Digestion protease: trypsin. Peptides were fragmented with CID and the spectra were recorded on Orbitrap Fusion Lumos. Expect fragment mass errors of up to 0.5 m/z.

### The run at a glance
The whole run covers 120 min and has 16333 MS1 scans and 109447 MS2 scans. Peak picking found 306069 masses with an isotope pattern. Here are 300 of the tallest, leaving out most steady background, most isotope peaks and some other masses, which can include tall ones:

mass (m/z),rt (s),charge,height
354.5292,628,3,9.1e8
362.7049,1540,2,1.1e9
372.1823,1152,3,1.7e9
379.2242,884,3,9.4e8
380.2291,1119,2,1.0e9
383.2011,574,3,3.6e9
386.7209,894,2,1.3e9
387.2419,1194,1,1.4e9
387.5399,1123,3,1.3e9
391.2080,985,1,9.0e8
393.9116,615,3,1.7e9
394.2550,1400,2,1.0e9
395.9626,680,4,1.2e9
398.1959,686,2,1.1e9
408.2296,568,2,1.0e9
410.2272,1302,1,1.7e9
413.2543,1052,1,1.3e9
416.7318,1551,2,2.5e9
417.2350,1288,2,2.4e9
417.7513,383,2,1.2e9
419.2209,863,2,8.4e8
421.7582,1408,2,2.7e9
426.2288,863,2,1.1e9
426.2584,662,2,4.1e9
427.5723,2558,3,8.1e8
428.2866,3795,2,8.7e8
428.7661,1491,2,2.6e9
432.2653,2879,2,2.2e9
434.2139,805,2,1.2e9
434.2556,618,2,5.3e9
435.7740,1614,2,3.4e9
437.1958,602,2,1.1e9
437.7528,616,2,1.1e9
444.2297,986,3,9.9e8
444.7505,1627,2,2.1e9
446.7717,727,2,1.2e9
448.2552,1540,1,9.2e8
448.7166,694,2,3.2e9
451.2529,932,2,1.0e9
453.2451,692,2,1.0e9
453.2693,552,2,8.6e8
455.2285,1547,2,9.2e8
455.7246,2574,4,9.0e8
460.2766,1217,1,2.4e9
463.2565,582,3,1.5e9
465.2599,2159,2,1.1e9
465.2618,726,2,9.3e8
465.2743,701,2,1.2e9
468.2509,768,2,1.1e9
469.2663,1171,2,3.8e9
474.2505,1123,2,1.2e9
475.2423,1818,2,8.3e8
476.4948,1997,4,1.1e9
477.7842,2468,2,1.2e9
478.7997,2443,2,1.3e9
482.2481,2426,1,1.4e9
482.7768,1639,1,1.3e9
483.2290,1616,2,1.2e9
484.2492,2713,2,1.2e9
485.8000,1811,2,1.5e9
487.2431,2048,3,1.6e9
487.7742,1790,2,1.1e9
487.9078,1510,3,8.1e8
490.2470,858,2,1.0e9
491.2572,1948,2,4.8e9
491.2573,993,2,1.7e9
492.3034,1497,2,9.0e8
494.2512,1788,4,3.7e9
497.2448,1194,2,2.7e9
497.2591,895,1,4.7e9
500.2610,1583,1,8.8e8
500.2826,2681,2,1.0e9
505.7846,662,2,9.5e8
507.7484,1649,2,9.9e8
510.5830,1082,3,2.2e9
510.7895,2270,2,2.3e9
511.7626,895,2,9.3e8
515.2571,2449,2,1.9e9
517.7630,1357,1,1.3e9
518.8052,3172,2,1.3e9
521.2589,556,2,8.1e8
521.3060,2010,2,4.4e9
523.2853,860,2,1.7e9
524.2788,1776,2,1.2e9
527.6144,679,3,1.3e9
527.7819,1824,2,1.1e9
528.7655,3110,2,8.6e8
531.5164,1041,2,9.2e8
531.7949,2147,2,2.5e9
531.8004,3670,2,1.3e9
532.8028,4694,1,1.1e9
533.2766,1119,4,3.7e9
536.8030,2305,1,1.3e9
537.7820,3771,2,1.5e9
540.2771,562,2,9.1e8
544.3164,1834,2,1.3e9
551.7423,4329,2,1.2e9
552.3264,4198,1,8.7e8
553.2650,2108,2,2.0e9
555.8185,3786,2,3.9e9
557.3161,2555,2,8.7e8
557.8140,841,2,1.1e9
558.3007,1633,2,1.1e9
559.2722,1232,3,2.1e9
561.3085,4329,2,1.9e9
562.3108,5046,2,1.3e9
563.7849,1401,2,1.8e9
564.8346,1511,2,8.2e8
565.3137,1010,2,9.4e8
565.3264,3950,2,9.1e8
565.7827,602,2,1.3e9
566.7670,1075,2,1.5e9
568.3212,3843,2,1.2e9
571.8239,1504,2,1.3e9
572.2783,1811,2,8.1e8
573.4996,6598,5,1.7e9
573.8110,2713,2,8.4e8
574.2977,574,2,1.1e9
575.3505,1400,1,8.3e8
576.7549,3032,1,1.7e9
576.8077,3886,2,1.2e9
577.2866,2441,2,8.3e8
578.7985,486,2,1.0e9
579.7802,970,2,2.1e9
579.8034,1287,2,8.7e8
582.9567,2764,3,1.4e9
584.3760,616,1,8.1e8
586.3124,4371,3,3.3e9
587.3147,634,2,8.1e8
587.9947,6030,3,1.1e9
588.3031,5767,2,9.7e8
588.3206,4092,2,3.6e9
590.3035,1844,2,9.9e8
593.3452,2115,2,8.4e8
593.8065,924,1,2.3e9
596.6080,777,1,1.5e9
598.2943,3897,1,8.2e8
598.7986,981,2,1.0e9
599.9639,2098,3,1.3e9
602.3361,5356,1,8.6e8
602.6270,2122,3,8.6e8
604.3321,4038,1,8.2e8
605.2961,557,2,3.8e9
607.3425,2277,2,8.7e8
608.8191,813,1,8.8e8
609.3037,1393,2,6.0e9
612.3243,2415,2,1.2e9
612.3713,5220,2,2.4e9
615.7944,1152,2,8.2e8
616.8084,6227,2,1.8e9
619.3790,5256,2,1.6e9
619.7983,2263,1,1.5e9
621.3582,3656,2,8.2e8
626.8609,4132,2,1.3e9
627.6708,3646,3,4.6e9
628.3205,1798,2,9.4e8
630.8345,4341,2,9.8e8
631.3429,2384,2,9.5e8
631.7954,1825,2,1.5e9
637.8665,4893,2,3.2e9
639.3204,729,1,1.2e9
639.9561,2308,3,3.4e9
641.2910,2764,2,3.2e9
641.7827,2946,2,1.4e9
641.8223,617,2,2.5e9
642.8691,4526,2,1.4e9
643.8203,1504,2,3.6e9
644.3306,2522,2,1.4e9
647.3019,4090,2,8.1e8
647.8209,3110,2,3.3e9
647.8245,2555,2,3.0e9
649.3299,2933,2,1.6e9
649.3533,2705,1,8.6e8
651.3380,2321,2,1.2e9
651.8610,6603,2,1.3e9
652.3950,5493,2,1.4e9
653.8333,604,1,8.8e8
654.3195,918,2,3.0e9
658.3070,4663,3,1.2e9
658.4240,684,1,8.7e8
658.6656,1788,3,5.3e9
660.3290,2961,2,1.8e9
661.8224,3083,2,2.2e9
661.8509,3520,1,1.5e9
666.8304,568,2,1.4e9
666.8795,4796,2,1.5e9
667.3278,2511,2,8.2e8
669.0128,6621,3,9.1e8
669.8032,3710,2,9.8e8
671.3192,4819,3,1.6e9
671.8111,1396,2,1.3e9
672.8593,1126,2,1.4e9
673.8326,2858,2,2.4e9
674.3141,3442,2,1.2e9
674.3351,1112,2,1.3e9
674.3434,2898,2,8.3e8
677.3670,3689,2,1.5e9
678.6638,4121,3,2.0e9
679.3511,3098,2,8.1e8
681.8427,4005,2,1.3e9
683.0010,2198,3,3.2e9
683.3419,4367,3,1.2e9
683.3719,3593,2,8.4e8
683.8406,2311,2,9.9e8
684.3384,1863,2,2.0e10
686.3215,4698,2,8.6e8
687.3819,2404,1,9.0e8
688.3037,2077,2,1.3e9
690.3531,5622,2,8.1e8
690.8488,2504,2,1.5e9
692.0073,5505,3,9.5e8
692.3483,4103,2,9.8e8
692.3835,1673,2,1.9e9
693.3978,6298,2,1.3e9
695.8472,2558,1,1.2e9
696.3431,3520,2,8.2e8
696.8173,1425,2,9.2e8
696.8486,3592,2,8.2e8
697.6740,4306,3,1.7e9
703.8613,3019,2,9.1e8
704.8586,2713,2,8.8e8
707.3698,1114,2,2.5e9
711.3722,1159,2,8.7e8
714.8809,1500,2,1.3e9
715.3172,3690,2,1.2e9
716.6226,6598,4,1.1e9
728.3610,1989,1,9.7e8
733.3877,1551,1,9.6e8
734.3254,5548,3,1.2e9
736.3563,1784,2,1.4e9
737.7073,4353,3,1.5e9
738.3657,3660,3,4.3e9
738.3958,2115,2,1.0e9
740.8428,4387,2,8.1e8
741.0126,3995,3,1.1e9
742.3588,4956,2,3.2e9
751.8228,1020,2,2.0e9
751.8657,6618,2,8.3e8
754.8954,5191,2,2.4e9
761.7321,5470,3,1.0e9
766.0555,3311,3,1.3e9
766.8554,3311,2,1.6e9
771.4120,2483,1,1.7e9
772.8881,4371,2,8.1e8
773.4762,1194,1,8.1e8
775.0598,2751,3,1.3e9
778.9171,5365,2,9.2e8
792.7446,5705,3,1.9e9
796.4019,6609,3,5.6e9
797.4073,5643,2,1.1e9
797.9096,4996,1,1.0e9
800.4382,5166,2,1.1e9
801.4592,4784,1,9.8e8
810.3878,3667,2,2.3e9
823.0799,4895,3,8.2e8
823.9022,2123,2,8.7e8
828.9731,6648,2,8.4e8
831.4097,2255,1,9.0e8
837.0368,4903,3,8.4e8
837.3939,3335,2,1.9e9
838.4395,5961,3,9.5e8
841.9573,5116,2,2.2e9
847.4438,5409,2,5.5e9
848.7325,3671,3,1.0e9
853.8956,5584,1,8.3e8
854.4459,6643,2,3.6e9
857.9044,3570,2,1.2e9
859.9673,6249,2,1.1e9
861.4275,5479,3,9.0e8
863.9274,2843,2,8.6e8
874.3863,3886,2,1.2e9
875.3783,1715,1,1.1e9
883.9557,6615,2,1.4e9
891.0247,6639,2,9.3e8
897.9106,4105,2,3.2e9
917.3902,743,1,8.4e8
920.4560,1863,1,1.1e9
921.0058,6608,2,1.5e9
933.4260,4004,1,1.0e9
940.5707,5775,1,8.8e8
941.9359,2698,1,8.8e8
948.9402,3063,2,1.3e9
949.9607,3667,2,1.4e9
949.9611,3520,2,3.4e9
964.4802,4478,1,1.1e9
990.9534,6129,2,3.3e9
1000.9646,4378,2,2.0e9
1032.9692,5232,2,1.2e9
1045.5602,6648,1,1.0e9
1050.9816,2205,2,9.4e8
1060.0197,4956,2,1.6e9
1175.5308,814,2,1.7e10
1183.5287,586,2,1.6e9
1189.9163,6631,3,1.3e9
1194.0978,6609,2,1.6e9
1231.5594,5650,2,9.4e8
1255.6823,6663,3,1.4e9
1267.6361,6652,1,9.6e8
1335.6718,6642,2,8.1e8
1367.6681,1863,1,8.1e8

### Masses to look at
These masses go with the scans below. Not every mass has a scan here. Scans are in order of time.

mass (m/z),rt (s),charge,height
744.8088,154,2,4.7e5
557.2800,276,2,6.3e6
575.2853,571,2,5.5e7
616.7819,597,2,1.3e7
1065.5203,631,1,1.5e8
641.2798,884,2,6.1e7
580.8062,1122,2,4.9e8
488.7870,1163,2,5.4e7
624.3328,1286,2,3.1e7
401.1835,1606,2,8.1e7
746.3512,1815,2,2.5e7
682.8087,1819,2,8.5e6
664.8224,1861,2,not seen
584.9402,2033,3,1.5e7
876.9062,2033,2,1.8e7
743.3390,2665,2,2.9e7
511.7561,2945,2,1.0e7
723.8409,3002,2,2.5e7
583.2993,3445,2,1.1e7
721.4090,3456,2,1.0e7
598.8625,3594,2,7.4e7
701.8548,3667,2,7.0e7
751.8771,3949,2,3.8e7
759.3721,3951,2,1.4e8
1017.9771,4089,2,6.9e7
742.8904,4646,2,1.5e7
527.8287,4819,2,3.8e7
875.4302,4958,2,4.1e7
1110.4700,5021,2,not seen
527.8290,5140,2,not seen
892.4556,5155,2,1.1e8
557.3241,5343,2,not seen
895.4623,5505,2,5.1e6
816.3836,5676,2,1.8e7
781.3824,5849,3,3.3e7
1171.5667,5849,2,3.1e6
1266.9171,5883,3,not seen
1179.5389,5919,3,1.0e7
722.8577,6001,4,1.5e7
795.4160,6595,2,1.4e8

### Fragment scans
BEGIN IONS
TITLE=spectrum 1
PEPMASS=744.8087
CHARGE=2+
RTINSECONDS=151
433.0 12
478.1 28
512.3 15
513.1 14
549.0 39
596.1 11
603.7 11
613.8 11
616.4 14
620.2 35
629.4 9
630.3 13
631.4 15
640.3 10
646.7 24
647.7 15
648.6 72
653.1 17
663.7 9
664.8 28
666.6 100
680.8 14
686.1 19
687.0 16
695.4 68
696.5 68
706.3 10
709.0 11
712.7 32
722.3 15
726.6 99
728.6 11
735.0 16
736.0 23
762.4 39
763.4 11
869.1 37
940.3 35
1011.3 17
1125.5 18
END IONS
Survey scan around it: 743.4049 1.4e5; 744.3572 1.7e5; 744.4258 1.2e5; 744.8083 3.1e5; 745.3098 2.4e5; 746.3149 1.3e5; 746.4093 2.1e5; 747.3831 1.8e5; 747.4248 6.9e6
Top hit: [Gln->pyro-Glu]-QDHNAAESGYNGSR
Conf.: 0.99
Peak identities: 433.0 y(4); 596.1 y(5); 653.1 y(6); 869.1 y(8); 940.3 y(9); 1011.3 y(10); 1125.5 y(11); 478.1 b(4); 549.0 b(5); 620.2 b(6); 736.0 precursor-H2O 2+

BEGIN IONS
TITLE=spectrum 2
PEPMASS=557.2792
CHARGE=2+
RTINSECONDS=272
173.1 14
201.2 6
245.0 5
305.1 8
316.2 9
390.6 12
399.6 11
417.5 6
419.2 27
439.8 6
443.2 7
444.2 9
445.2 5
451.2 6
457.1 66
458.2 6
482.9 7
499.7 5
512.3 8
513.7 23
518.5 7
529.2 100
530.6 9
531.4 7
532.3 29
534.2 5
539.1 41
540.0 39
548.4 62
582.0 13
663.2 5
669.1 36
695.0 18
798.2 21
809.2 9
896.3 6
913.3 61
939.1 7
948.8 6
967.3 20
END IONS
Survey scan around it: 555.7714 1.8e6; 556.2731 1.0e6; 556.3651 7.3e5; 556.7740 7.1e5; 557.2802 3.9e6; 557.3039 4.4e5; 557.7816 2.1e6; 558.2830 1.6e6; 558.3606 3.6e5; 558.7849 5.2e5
Top hit: SLDEHLNSAK
Conf.: 0.99
Peak identities: 305.1 y(3); 419.2 y(4); 532.3 y(5); 669.1 y(6); 798.2 y(7); 399.6 y(7) 2+; 913.3 y(8); 457.1 y(8) 2+; 513.7 y(9) 2+; 316.2 b(3); 582.0 b(5); 695.0 b(6); 809.2 b(7); 967.3 b(9); 390.6 y(7)-H2O 2+; 173.1 a(2); 548.4 precursor-H2O 2+

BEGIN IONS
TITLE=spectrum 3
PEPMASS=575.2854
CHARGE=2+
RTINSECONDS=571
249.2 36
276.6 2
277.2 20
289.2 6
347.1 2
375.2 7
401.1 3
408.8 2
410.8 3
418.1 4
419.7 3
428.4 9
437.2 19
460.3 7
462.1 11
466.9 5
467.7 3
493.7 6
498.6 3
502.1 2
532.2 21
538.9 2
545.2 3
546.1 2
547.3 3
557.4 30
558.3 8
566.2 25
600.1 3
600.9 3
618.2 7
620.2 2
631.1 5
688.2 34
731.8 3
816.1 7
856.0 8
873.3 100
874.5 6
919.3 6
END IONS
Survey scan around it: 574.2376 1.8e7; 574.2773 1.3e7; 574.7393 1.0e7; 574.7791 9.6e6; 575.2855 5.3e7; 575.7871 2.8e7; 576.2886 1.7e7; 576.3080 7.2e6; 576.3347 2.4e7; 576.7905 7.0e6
Top hit: YIGQGVNENR
Conf.: 0.99
Peak identities: 418.1 y(3); 532.2 y(4); 631.1 y(5); 688.2 y(6); 408.8 y(7) 2+; 873.3 y(8); 437.2 y(8) 2+; 493.7 y(9) 2+; 277.2 b(2); 462.1 b(4); 618.2 b(6); 401.1 y(3)-NH3; 502.1 b(5)-NH3; 600.1 b(6)-H2O; 249.2 a(2); 566.2 precursor-H2O 2+; 874.5 y(8) isotope

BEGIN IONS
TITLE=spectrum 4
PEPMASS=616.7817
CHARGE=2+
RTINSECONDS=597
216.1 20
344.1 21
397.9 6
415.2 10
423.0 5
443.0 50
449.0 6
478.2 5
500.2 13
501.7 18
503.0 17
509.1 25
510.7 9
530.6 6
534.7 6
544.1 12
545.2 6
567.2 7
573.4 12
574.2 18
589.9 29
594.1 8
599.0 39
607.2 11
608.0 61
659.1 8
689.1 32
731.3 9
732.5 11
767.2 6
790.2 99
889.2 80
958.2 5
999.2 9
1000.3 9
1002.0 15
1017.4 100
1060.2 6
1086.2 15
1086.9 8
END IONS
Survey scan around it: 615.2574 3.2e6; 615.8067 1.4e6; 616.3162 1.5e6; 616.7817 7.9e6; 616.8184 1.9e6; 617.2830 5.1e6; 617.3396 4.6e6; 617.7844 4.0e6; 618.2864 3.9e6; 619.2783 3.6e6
Top hit: SQQVTDAC[Nethylmaleimide]QK
Conf.: 0.99
Peak identities: 574.2 y(4); 689.1 y(5); 790.2 y(6); 889.2 y(7); 1017.4 y(8); 509.1 y(8) 2+; 573.4 y(9) 2+; 216.1 b(2); 344.1 b(3); 443.0 b(4); 544.1 b(5); 659.1 b(6); 958.2 b(8); 1086.2 b(9); 999.2 y(8)-H2O; 1000.3 y(8)-NH3; 500.2 y(8)-H2O 2+; 415.2 a(4); 608.0 precursor-H2O 2+; 545.2 b(5) isotope

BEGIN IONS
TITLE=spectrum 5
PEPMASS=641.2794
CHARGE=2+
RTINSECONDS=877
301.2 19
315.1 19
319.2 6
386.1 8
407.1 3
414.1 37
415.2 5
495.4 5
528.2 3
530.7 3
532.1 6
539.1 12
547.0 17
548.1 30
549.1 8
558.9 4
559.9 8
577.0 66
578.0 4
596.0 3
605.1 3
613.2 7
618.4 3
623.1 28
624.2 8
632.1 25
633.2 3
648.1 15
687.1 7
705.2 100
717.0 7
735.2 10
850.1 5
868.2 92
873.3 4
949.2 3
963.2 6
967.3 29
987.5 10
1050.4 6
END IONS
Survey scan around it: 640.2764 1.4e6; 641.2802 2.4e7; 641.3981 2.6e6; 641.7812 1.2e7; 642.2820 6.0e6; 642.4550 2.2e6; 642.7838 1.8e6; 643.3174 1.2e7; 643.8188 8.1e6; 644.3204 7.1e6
Top hit: GEQVYGTC[Nethylmaleimide]SGR
Conf.: 0.99
Peak identities: 319.2 y(3); 547.0 y(4); 648.1 y(5); 705.2 y(6); 868.2 y(7); 967.3 y(8); 548.1 y(9) 2+; 315.1 b(3); 414.1 b(4); 577.0 b(5); 735.2 b(7); 963.2 b(8); 1050.4 b(9); 687.1 y(6)-H2O; 949.2 y(8)-H2O; 539.1 y(9)-H2O 2+; 386.1 a(4); 632.1 precursor-H2O 2+; 415.2 b(4) isotope; 578.0 b(5) isotope

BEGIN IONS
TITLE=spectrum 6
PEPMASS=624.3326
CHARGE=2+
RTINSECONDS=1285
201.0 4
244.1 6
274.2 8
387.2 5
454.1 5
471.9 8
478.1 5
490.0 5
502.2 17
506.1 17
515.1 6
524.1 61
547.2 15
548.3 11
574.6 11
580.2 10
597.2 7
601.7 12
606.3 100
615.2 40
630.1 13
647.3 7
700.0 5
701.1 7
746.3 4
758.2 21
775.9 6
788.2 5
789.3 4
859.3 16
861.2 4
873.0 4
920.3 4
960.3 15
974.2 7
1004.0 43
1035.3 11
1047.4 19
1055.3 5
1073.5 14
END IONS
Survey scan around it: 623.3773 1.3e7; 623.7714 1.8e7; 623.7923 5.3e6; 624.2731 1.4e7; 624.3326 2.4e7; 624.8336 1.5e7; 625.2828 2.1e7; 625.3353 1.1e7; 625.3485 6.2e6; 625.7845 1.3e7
Top hit: SLSTTQQDLVR
Conf.: 0.99
Peak identities: 274.2 y(2); 387.2 y(3); 502.2 y(4); 630.1 y(5); 758.2 y(6); 859.3 y(7); 960.3 y(8); 1047.4 y(9); 524.1 y(9) 2+; 201.0 b(2); 490.0 b(5); 746.3 b(7); 861.2 b(8); 974.2 b(9); 1073.5 b(10); 1055.3 b(10)-H2O; 471.9 b(5)-H2O or y(8)-H2O 2+; 615.2 precursor-H2O 2+

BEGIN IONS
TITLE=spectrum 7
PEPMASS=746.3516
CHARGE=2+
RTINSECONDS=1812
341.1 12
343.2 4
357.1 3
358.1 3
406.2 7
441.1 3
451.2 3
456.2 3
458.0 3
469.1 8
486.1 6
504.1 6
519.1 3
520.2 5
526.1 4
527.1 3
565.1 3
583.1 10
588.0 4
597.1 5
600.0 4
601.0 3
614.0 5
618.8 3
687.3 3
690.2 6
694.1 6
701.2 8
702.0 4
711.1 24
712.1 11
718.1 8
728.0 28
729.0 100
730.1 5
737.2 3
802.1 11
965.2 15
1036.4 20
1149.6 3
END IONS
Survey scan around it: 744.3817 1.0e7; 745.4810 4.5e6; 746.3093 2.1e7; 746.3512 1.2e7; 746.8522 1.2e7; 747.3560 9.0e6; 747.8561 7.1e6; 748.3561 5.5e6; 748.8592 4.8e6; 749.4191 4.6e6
Top hit: VNEIAYDVDN[Deamidated]NPK
Conf.: 0.90
Other candidates: VNEIAYDVDNN[Deamidated]PK, 0.10
Peak identities, taking the likeliest candidate: 588.0 y(5); 687.3 y(6); 802.1 y(7); 965.2 y(8); 1036.4 y(9); 1149.6 y(10); 343.2 b(3); 690.2 b(6); 341.1 y(3)-NH3

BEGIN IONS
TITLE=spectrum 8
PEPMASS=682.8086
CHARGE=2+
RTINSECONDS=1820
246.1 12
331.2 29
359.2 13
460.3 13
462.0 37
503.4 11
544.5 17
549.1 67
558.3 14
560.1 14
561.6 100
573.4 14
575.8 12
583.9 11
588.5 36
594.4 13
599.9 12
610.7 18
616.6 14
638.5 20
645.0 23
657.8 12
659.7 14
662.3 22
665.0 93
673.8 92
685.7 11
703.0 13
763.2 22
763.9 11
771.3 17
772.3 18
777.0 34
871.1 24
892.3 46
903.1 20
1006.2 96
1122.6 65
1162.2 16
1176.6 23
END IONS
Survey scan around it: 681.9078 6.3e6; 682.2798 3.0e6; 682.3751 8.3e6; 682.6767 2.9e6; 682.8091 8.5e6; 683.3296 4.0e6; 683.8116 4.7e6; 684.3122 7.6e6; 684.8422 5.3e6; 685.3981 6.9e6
Top hit: GMGINDDLSGTER
Conf.: 0.99
Peak identities: 462.0 y(4); 549.1 y(5); 662.3 y(6); 777.0 y(7); 892.3 y(8); 1006.2 y(9); 1176.6 y(11); 588.5 y(11) 2+; 246.1 b(3); 359.2 b(4); 703.0 b(7); 903.1 b(9); 331.2 a(4); 560.1 y(10) 2+ or a(6); 673.8 precursor-H2O 2+

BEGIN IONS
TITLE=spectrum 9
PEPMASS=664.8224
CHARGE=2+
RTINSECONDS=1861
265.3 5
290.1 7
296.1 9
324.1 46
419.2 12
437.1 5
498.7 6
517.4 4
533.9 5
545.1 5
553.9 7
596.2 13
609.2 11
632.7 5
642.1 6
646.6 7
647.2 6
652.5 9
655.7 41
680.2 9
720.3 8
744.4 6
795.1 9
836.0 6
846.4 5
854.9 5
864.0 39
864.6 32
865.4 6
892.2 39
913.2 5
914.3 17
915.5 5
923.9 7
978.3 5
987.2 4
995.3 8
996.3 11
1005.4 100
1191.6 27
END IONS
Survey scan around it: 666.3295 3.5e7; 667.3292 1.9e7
Top hit: HWLGDNTATWK
Conf.: 0.99
Peak identities: 720.3 y(6); 892.2 y(8); 1005.4 y(9); 1191.6 y(10); 596.2 y(10) 2+; 324.1 b(2); 437.1 b(3); 609.2 b(5); 996.3 b(9); 498.7 b(9) 2+; 419.2 b(3)-H2O; 978.3 b(9)-H2O; 296.1 a(2); 655.7 precursor-H2O 2+

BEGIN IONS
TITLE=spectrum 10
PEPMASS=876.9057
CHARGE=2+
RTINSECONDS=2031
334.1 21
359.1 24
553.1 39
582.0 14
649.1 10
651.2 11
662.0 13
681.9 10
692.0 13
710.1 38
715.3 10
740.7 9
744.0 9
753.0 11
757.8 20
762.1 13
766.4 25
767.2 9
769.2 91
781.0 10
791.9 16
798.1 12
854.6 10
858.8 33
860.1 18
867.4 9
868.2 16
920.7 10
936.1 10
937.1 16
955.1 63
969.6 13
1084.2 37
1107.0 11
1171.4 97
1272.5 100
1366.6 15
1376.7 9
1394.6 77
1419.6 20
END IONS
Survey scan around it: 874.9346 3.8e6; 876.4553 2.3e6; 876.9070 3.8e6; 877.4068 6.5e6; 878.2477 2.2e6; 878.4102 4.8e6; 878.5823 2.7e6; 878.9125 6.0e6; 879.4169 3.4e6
Top hit: GYLFTSESVSEGHPDK
Conf.: 0.99
Peak identities: 359.1 y(3); 553.1 y(5); 681.9 y(6); 769.2 y(7); 955.1 y(9); 1084.2 y(10); 1171.4 y(11); 1272.5 y(12); 1419.6 y(13); 710.1 y(13) 2+; 334.1 b(3); 582.0 b(5); 798.1 b(7); 1394.6 b(13); 757.8 y(14)-H2O 2+; 651.2 b(6)-H2O

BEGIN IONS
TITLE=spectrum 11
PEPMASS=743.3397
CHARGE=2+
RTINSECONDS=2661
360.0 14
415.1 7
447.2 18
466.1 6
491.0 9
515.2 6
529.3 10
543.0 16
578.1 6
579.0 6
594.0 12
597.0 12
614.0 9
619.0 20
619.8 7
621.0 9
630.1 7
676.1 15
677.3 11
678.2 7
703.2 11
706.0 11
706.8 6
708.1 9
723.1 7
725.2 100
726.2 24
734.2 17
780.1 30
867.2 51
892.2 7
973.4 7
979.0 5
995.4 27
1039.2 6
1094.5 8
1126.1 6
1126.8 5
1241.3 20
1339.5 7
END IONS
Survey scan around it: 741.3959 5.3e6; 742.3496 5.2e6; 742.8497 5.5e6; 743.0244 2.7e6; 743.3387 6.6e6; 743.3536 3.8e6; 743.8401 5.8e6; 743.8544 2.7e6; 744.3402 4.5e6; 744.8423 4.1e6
Top hit: MLDMQSGEFTQAK
Conf.: 0.99
Peak identities: 447.2 y(4); 594.0 y(5); 723.1 y(6); 780.1 y(7); 867.2 y(8); 995.4 y(9); 1241.3 y(11); 621.0 y(11) 2+; 360.0 b(3); 491.0 b(4); 619.0 b(5); 706.0 b(6); 892.2 b(8); 1039.2 b(9); 1339.5 b(12); 734.2 precursor-H2O 2+; 706.8 b(6) isotope

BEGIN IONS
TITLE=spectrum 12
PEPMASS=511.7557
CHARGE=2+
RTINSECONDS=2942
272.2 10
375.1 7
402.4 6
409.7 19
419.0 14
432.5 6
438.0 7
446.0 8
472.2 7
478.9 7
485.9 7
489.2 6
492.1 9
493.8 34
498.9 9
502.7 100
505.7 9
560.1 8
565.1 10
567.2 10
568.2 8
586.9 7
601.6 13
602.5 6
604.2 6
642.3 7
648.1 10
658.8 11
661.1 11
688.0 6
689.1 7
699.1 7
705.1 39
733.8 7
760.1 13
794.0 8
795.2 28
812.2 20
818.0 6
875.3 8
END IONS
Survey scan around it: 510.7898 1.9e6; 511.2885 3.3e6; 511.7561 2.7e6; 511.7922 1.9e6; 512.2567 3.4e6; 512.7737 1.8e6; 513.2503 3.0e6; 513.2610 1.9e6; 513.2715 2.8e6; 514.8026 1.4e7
Top hit: FGIGNDFPR
Conf.: 0.99
Peak identities: 272.2 y(2); 419.0 y(3); 648.1 y(5); 705.1 y(6); 409.7 y(7) 2+; 875.3 y(8); 438.0 y(8) 2+; 375.1 b(4); 489.2 b(5); 604.2 b(6); 688.0 y(6)-NH3; 472.2 b(5)-NH3; 502.7 precursor-H2O 2+

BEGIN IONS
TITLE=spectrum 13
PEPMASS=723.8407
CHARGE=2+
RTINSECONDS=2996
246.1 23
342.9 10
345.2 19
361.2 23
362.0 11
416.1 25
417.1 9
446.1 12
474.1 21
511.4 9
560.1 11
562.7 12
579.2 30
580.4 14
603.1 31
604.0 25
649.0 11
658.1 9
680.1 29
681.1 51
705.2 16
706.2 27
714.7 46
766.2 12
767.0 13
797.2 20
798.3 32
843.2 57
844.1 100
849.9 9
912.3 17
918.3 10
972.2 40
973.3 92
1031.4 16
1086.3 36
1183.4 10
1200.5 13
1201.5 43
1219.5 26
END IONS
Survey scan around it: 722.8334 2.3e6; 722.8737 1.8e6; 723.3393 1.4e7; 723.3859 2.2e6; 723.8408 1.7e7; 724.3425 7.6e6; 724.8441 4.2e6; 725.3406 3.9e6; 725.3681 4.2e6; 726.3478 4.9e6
Top hit: MNDLEYTYAVAR isolated at M+1
Conf.: 0.99
Peak identities: 345.2 y(3); 416.1 y(4); 579.2 y(5); 680.1 y(6); 843.2 y(7); 972.2 y(8); 361.2 b(3); 474.1 b(4); 603.1 b(5); 766.2 b(6); 342.9 b(3)-H2O; 446.1 a(4); 246.1 y(2) or b(2); 1183.4 b(10)-NH3 or y(10)-NH3; 1200.5 y(10) or b(10); 714.7 precursor-H2O 2+; 417.1 y(4) isotope

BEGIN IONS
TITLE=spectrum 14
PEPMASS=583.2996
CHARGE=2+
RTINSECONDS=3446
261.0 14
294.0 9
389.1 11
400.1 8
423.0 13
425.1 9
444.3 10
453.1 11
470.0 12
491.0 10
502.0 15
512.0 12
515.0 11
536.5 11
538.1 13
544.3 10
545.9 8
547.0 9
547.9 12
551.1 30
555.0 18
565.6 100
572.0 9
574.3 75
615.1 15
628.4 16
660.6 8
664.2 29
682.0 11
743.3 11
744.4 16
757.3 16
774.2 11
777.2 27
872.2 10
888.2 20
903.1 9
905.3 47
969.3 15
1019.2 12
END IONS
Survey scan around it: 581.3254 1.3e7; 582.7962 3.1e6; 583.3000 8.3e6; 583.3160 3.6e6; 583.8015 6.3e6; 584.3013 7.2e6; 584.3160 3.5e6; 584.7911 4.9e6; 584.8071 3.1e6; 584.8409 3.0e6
Top hit: MEQLLQEFK
Conf.: 0.99
Peak identities: 294.0 y(2); 423.0 y(3); 551.1 y(4); 664.2 y(5); 777.2 y(6); 905.3 y(7); 453.1 y(7) 2+; 261.0 b(2); 502.0 b(4); 615.1 b(5); 743.3 b(6); 872.2 b(7); 1019.2 b(8); 389.1 y(6) 2+ or b(3); 574.3 precursor-H2O 2+

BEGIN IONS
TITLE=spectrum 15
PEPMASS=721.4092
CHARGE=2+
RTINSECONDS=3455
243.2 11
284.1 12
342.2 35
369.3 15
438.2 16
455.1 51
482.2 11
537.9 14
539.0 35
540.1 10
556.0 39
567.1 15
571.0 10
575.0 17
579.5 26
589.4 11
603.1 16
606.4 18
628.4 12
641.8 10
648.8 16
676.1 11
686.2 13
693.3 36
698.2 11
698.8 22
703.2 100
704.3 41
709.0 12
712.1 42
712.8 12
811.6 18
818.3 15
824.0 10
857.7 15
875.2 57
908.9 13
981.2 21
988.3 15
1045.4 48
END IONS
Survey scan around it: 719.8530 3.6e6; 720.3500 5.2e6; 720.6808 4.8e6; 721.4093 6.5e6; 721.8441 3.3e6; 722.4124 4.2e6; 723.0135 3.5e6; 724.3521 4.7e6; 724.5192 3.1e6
Top hit: LGIIGLGNTGQATAR
Conf.: 0.99
Peak identities: 603.1 y(6); 818.3 y(8); 875.2 y(9); 438.2 y(9) 2+; 988.3 y(10); 1045.4 y(11); 284.1 b(3); 567.1 b(6); 686.2 y(7)-H2O; 712.1 precursor-H2O 2+

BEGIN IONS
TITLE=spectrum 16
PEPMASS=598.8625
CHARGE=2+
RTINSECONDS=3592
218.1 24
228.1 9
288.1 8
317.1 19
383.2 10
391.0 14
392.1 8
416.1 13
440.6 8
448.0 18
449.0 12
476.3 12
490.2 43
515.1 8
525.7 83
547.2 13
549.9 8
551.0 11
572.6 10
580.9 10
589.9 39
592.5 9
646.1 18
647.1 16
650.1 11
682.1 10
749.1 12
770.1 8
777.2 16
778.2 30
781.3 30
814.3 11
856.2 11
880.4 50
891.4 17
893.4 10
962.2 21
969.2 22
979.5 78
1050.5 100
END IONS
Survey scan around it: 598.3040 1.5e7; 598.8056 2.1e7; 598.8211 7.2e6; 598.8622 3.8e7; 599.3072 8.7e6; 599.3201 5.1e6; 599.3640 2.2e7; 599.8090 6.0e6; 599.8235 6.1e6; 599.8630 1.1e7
Top hit: LLRPAMVVVAQ
Conf.: 0.99
Peak identities: 317.1 y(3); 416.1 y(4); 515.1 y(5); 646.1 y(6); 814.3 y(8); 383.2 b(3); 781.3 b(7); 391.0 b(7) 2+; 880.4 b(8); 440.6 b(8) 2+; 979.5 b(9); 490.2 b(9) 2+; 1050.5 b(10); 525.7 b(10) 2+; 589.9 precursor-H2O 2+

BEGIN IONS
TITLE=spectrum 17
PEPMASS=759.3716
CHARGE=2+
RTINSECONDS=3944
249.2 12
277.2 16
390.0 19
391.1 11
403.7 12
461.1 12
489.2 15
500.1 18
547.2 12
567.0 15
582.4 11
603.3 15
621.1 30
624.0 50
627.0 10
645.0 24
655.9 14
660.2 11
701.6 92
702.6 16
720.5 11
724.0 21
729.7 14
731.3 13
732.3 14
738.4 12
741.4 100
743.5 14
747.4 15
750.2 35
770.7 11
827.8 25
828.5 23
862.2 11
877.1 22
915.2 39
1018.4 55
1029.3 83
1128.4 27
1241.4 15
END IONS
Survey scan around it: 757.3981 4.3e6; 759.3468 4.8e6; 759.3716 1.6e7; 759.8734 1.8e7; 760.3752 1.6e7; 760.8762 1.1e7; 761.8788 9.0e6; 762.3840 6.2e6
Top hit: LYLVNSGFGYDNR
Conf.: 0.99
Peak identities: 567.0 y(4); 624.0 y(5); 915.2 y(8); 1029.3 y(9); 1128.4 y(10); 1241.4 y(11); 621.1 y(11) 2+; 277.2 b(2); 390.0 b(3); 489.2 b(4); 603.3 b(5); 747.4 b(7); 249.2 a(2); 461.1 a(4); 750.2 precursor-H2O 2+

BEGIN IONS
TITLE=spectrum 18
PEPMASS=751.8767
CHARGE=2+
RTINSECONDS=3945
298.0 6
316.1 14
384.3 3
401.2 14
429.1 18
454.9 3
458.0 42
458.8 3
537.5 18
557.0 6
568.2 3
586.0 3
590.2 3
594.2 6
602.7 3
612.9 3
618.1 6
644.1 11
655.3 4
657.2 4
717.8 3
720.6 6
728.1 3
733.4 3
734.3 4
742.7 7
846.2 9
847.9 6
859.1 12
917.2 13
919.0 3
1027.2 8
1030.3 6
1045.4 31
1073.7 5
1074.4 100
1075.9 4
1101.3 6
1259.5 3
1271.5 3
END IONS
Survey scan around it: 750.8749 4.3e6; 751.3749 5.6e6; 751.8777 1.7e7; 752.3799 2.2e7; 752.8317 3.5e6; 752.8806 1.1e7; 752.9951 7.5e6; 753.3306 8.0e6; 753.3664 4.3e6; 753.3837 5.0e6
Top hit: ISDIPEGFSVPEGR
Conf.: 0.99
Peak identities: 458.0 y(4); 557.0 y(5); 644.1 y(6); 1074.4 y(10); 537.5 y(10) 2+; 594.2 y(11) 2+; 316.1 b(3); 429.1 b(4); 655.3 b(6); 859.1 b(8); 1045.4 b(10); 1271.5 b(12); 298.0 b(3)-H2O; 401.2 a(4); 742.7 precursor-H2O 2+

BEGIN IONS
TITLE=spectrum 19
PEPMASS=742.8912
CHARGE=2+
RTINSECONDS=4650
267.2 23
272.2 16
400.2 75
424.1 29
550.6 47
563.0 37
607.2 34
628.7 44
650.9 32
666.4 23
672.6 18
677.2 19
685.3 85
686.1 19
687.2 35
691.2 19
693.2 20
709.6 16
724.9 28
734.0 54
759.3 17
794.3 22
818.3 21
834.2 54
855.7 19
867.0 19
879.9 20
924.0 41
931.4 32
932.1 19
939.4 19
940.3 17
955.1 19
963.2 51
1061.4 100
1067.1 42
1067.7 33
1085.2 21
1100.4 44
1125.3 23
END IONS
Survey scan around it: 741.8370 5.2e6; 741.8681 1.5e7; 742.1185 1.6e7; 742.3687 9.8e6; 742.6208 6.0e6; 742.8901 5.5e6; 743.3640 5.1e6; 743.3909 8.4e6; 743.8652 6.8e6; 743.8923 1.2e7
Top hit: DGVLHEFSSIPGVK
Conf.: 0.99
Peak identities: 400.2 y(4); 687.2 y(7); 834.2 y(8); 963.2 y(9); 1100.4 y(10); 550.6 y(10) 2+; 607.2 y(11) 2+; 685.3 y(13) 2+; 650.9 b(6); 1085.2 b(10); 734.0 precursor-H2O 2+

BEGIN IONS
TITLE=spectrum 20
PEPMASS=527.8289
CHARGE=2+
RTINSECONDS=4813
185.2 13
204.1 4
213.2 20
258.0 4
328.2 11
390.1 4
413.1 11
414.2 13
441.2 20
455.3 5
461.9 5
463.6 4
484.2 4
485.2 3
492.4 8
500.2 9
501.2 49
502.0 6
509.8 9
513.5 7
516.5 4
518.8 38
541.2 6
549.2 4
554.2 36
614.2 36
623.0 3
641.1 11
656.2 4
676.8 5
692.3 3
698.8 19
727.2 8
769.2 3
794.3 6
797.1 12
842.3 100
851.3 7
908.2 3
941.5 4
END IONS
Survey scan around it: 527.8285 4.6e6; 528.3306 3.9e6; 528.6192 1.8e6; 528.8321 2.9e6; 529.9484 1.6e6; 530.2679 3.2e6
Top hit: IVDLLSPIGK
Conf.: 0.99
Peak identities: 204.1 y(2); 414.2 y(4); 501.2 y(5); 614.2 y(6); 727.2 y(7); 842.3 y(8); 941.5 y(9); 213.2 b(2); 328.2 b(3); 441.2 b(4); 554.2 b(5); 641.1 b(6); 851.3 b(8); 908.2 b(9); 484.2 y(5)-NH3; 185.2 a(2); 413.1 a(4); 518.8 precursor-H2O 2+

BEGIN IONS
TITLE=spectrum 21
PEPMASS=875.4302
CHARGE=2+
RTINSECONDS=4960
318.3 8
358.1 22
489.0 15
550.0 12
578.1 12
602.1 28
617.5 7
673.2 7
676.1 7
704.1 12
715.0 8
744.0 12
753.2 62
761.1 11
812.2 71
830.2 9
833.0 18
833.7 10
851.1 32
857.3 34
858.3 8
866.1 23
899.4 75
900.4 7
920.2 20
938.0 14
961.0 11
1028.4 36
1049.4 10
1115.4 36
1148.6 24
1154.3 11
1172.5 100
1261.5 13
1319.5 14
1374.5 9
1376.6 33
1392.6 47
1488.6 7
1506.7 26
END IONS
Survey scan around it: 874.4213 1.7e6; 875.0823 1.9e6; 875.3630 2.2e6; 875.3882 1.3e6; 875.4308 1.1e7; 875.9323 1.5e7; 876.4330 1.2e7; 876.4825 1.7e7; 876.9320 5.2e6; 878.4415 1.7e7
Top hit: IMEGFGSESPILMNPK
Conf.: 0.99
Peak identities: 358.1 y(3); 489.0 y(4); 602.1 y(5); 812.2 y(7); 899.4 y(8); 1028.4 y(9); 1115.4 y(10); 1172.5 y(11); 1319.5 y(12); 1376.6 y(13); 753.2 y(14) 2+; 578.1 b(5); 851.1 b(8); 1148.6 b(11); 1261.5 b(12); 1392.6 b(13); 1506.7 b(14); 704.1 b(7)-H2O; 920.2 b(9)-H2O; 1374.5 b(13)-H2O; 866.1 precursor-H2O 2+; 900.4 y(8) isotope

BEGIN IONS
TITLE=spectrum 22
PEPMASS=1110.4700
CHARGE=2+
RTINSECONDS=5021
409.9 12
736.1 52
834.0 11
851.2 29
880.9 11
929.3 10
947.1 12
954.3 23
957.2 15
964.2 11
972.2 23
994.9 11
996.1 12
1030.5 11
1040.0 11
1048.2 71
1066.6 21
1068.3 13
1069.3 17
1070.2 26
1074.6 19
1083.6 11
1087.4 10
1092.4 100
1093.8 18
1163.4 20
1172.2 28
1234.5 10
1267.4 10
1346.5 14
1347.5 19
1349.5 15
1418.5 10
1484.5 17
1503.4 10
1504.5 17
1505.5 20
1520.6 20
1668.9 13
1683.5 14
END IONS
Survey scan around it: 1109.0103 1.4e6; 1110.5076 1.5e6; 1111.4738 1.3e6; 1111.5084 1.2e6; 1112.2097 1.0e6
Top hit: YEMIYGNDADPTNPDAFMR
Conf.: 0.90
Peak identities: 736.1 y(6); 1048.2 y(9); 1163.4 y(10); 1234.5 y(11); 1349.5 y(12); 1520.6 y(14); 1683.5 y(15); 964.2 y(17) 2+; 1172.2 b(10); 1484.5 b(13); 1503.4 y(14)-NH3

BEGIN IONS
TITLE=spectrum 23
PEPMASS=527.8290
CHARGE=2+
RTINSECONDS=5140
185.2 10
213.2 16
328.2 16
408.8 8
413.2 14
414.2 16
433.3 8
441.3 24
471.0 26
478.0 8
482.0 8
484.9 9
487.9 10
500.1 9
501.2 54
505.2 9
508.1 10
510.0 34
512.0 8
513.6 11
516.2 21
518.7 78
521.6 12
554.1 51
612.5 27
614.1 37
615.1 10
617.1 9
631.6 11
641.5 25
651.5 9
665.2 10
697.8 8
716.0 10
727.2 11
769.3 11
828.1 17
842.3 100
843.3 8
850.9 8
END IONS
The same precursor as scan 20, but 5 min later. Recurring here: scan 20's b(3), b(4), b(5), y(4), y(5), y(6), y(7) and y(8).
Top hit: IVDLLSPIGK
Conf.: 0.99
Peak identities: 414.2 y(4); 501.2 y(5); 614.1 y(6); 727.2 y(7); 842.3 y(8); 213.2 b(2); 328.2 b(3); 441.3 b(4); 554.1 b(5); 185.2 a(2); 413.2 a(4); 518.7 precursor-H2O 2+; 615.1 y(6) isotope; 843.3 y(8) isotope

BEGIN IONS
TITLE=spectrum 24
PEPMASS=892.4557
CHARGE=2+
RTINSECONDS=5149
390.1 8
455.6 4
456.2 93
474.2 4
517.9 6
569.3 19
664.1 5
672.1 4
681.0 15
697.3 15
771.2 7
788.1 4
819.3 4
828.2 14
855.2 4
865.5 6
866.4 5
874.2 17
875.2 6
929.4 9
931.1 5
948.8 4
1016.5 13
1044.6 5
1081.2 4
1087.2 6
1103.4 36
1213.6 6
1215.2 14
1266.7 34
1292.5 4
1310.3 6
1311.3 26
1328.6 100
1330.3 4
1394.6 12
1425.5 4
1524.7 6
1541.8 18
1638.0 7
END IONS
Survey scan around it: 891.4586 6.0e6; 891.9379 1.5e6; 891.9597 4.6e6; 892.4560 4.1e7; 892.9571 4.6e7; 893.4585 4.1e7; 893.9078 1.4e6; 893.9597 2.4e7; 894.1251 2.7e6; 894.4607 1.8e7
Top hit: NQFQYSSTMQIPVLK
Conf.: 0.99
Peak identities: 456.2 y(4); 569.3 y(5); 697.3 y(6); 828.2 y(7); 929.4 y(8); 1016.5 y(9); 1103.4 y(10); 1266.7 y(11); 1394.6 y(12); 1541.8 y(13); 771.2 y(13) 2+; 390.1 b(3); 517.9 b(4); 681.0 b(5); 855.2 b(7); 1087.2 b(9); 1215.2 b(10); 1328.6 b(11); 1425.5 b(12); 664.1 b(5)-NH3; 1310.3 b(11)-H2O; 1311.3 b(11)-NH3

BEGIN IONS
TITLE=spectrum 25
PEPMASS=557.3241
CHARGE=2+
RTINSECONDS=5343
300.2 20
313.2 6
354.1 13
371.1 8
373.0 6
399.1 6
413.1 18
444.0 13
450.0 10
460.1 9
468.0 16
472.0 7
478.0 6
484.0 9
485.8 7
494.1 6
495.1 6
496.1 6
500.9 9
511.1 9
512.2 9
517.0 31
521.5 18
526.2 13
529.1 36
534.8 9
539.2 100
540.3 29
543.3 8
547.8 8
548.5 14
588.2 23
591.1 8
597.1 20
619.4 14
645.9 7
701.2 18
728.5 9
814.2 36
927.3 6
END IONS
Top hit: LWLLAGGLDR
Conf.: 0.99
Peak identities: 460.1 y(4); 517.0 y(5); 588.2 y(6); 701.2 y(7); 814.2 y(8); 500.9 y(9) 2+; 413.1 b(3); 526.2 b(4); 597.1 b(5); 548.5 precursor-H2O 2+

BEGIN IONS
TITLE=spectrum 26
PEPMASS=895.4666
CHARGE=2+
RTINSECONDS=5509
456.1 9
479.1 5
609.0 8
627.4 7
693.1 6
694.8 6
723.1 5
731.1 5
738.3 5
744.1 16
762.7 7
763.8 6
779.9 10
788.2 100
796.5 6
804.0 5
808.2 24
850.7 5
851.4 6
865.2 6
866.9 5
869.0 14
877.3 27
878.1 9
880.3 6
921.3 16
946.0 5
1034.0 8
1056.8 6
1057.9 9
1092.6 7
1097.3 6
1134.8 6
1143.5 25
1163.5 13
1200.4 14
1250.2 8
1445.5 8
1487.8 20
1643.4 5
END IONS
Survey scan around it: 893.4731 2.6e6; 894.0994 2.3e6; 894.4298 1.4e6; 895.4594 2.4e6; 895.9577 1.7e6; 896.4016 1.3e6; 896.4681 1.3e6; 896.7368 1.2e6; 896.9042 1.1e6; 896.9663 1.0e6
Top hit: TLPDTVEIIDGGMVTTK
Conf.: 0.90
Peak identities: 693.1 y(7); 808.2 y(8); 921.3 y(9); 1163.5 y(11); 788.2 y(15) 2+; 627.4 b(6); 869.0 b(8); 1097.3 b(10); 609.0 b(6)-H2O; 738.3 b(7)-H2O; 851.4 b(8)-H2O

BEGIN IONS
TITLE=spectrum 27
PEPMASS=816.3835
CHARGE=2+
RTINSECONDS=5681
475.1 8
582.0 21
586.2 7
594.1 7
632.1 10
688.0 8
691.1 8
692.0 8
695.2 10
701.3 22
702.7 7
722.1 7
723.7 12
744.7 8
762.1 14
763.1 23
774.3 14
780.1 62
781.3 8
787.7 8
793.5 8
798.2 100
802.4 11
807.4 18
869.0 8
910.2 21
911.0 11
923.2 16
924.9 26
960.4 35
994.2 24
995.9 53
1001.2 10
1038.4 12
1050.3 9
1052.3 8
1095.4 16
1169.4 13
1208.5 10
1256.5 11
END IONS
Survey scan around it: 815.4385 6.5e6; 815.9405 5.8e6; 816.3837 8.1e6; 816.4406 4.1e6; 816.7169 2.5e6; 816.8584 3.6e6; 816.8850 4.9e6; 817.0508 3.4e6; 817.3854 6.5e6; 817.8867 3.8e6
Top hit: YMELTADIIDEYR
Conf.: 0.90
Peak identities: 582.0 y(4); 695.2 y(5); 923.2 y(7); 994.2 y(8); 1095.4 y(9); 1208.5 y(10); 1050.3 b(9); 691.1 b(6)-H2O; 807.4 precursor-H2O 2+

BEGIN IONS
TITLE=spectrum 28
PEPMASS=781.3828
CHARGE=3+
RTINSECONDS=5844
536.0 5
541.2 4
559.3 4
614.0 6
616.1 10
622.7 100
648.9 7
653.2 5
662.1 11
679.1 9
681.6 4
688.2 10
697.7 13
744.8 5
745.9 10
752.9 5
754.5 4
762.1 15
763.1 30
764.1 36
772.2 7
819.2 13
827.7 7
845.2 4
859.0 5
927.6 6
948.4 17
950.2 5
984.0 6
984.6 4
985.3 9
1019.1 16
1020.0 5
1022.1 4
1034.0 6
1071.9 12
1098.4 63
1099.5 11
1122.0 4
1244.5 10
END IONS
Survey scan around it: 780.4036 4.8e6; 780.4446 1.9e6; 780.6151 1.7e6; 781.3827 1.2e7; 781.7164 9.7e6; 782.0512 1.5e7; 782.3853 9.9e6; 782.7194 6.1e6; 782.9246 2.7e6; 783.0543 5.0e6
Top hit: VDDLNSHGFLPQAEMEALVEK
Conf.: 0.99
Peak identities: 559.3 y(5); 688.2 y(6); 819.2 y(7); 948.4 y(8); 1244.5 y(11); 622.7 y(11) 2+; 679.1 y(12) 2+; 752.9 y(13) 2+; 950.2 y(17) 2+; 1122.0 y(20) 2+; 985.3 b(9); 662.1 b(12) 2+; 697.7 b(13) 2+; 762.1 b(14) 2+; 827.7 b(15) 2+; 984.6 b(18) 2+; 1034.0 b(19) 2+; 763.1 b(7)-H2O; 653.2 b(12)-H2O 2+; 616.1 a(6); 1098.4 b(10) or b(20) 2+

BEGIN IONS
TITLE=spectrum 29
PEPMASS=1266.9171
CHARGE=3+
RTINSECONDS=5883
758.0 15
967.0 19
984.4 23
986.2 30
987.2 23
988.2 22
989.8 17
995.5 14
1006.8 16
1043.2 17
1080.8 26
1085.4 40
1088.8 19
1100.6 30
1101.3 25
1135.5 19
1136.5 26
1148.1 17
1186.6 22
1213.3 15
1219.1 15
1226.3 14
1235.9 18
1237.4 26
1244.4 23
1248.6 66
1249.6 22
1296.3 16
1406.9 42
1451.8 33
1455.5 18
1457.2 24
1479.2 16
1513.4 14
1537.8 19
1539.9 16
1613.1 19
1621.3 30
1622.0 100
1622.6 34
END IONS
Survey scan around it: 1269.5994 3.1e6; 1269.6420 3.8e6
Top hit: unknown

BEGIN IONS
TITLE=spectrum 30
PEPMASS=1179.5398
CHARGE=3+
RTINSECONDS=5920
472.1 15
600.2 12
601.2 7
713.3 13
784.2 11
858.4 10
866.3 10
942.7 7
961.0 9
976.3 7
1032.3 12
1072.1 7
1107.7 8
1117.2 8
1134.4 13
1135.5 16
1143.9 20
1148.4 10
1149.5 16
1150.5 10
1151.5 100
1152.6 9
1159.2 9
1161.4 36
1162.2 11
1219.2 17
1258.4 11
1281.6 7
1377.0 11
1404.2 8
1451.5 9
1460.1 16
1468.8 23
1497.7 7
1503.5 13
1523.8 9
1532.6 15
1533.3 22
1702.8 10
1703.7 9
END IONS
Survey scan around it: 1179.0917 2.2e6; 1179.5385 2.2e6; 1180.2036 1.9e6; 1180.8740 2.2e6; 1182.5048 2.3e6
Top hit: TMQDGFIHQTVGTSEAGEEC[Nethylmaleimide]DLNYAIGAPVEK isolated at M+1
Conf.: 0.90
Peak identities: 472.1 y(4); 600.2 y(6); 713.3 y(7); 784.2 y(8); 1258.4 b(11); 1503.5 b(14); 1377.0 b(24) 2+; 1468.8 b(26) 2+; 1532.6 b(28) 2+; 1523.8 b(28)-H2O 2+

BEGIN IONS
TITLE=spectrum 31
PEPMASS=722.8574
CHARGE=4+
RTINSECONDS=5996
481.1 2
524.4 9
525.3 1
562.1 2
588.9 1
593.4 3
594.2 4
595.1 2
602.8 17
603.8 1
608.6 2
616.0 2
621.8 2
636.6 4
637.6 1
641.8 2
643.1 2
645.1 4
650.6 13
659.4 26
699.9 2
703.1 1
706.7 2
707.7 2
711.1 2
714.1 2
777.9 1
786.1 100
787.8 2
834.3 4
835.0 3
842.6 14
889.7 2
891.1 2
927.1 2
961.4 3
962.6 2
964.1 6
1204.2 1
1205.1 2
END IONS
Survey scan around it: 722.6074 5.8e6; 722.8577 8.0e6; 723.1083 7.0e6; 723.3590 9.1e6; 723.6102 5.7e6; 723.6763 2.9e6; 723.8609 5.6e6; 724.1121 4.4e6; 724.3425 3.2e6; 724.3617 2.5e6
Top hit: SPMHDYTENEIPVNHLFQQYAILK isolated at M+1
Conf.: 0.60
Peak identities: 786.1 y(13) 2+; 524.4 y(13) 3+; 842.6 y(14) 2+; 964.1 y(16) 2+; 643.1 y(16) 3+; 961.4 b(8); 602.8 b(10) 2+; 659.4 b(11) 2+; 650.6 b(11)-H2O 2+

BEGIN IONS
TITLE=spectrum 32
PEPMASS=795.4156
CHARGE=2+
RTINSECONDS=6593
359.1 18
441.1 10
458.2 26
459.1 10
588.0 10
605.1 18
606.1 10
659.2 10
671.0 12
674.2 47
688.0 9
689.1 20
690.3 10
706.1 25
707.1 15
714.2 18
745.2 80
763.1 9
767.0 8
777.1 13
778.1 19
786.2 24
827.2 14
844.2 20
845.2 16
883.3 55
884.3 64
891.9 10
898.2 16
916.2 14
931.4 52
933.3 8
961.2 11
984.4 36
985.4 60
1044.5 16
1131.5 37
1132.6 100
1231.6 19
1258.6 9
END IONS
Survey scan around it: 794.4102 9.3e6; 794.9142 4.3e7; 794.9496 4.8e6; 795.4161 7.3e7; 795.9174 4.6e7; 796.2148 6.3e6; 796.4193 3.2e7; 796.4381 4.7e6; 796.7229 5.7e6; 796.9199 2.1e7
Top hit: MGLDELSVAPSMVLK
Conf.: 0.90
Peak identities: 359.1 y(3); 674.2 y(6); 745.2 y(7); 844.2 y(8); 931.4 y(9); 1044.5 y(10); 659.2 b(6); 916.2 b(9); 1231.6 b(12); 898.2 b(9)-H2O; 827.2 b(8)-H2O or y(8)-NH3; 786.2 precursor-H2O 2+

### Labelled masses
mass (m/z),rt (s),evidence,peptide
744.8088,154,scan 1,[Gln->pyro-Glu]-QDHNAAESGYNGSR
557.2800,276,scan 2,SLDEHLNSAK
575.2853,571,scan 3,YIGQGVNENR
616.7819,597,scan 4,SQQVTDAC[Nethylmaleimide]QK
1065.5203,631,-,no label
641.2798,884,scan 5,GEQVYGTC[Nethylmaleimide]SGR
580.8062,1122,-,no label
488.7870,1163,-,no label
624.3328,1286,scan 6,SLSTTQQDLVR
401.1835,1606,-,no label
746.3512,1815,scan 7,VNEIAYDVDN[Deamidated]NPK (site uncertain)
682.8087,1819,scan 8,GMGINDDLSGTER
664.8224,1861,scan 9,HWLGDNTATWK
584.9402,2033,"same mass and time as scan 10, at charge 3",GYLFTSESVSEGHPDK
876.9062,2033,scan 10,GYLFTSESVSEGHPDK
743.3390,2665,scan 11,MLDMQSGEFTQAK
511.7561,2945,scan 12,FGIGNDFPR
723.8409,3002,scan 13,MNDLEYTYAVAR isolated at M+1
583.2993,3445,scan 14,MEQLLQEFK
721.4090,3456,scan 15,LGIIGLGNTGQATAR
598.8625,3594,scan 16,LLRPAMVVVAQ
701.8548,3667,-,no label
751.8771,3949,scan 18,ISDIPEGFSVPEGR
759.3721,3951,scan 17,LYLVNSGFGYDNR
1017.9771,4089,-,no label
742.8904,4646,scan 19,DGVLHEFSSIPGVK
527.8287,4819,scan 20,IVDLLSPIGK
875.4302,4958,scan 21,IMEGFGSESPILMNPK
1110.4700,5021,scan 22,YEMIYGNDADPTNPDAFMR
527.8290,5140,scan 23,IVDLLSPIGK
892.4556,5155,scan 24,NQFQYSSTMQIPVLK
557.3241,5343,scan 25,LWLLAGGLDR
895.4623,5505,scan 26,TLPDTVEIIDGGMVTTK
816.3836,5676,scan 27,YMELTADIIDEYR
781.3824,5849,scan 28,VDDLNSHGFLPQAEMEALVEK
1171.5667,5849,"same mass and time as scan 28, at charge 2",VDDLNSHGFLPQAEMEALVEK
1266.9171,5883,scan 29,no label
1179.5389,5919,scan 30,TMQDGFIHQTVGTSEAGEEC[Nethylmaleimide]DLNYAIGAPVEK isolated at M+1
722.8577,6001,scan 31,SPMHDYTENEIPVNHLFQQYAILK isolated at M+1 (uncertain)
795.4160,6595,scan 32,MGLDELSVAPSMVLK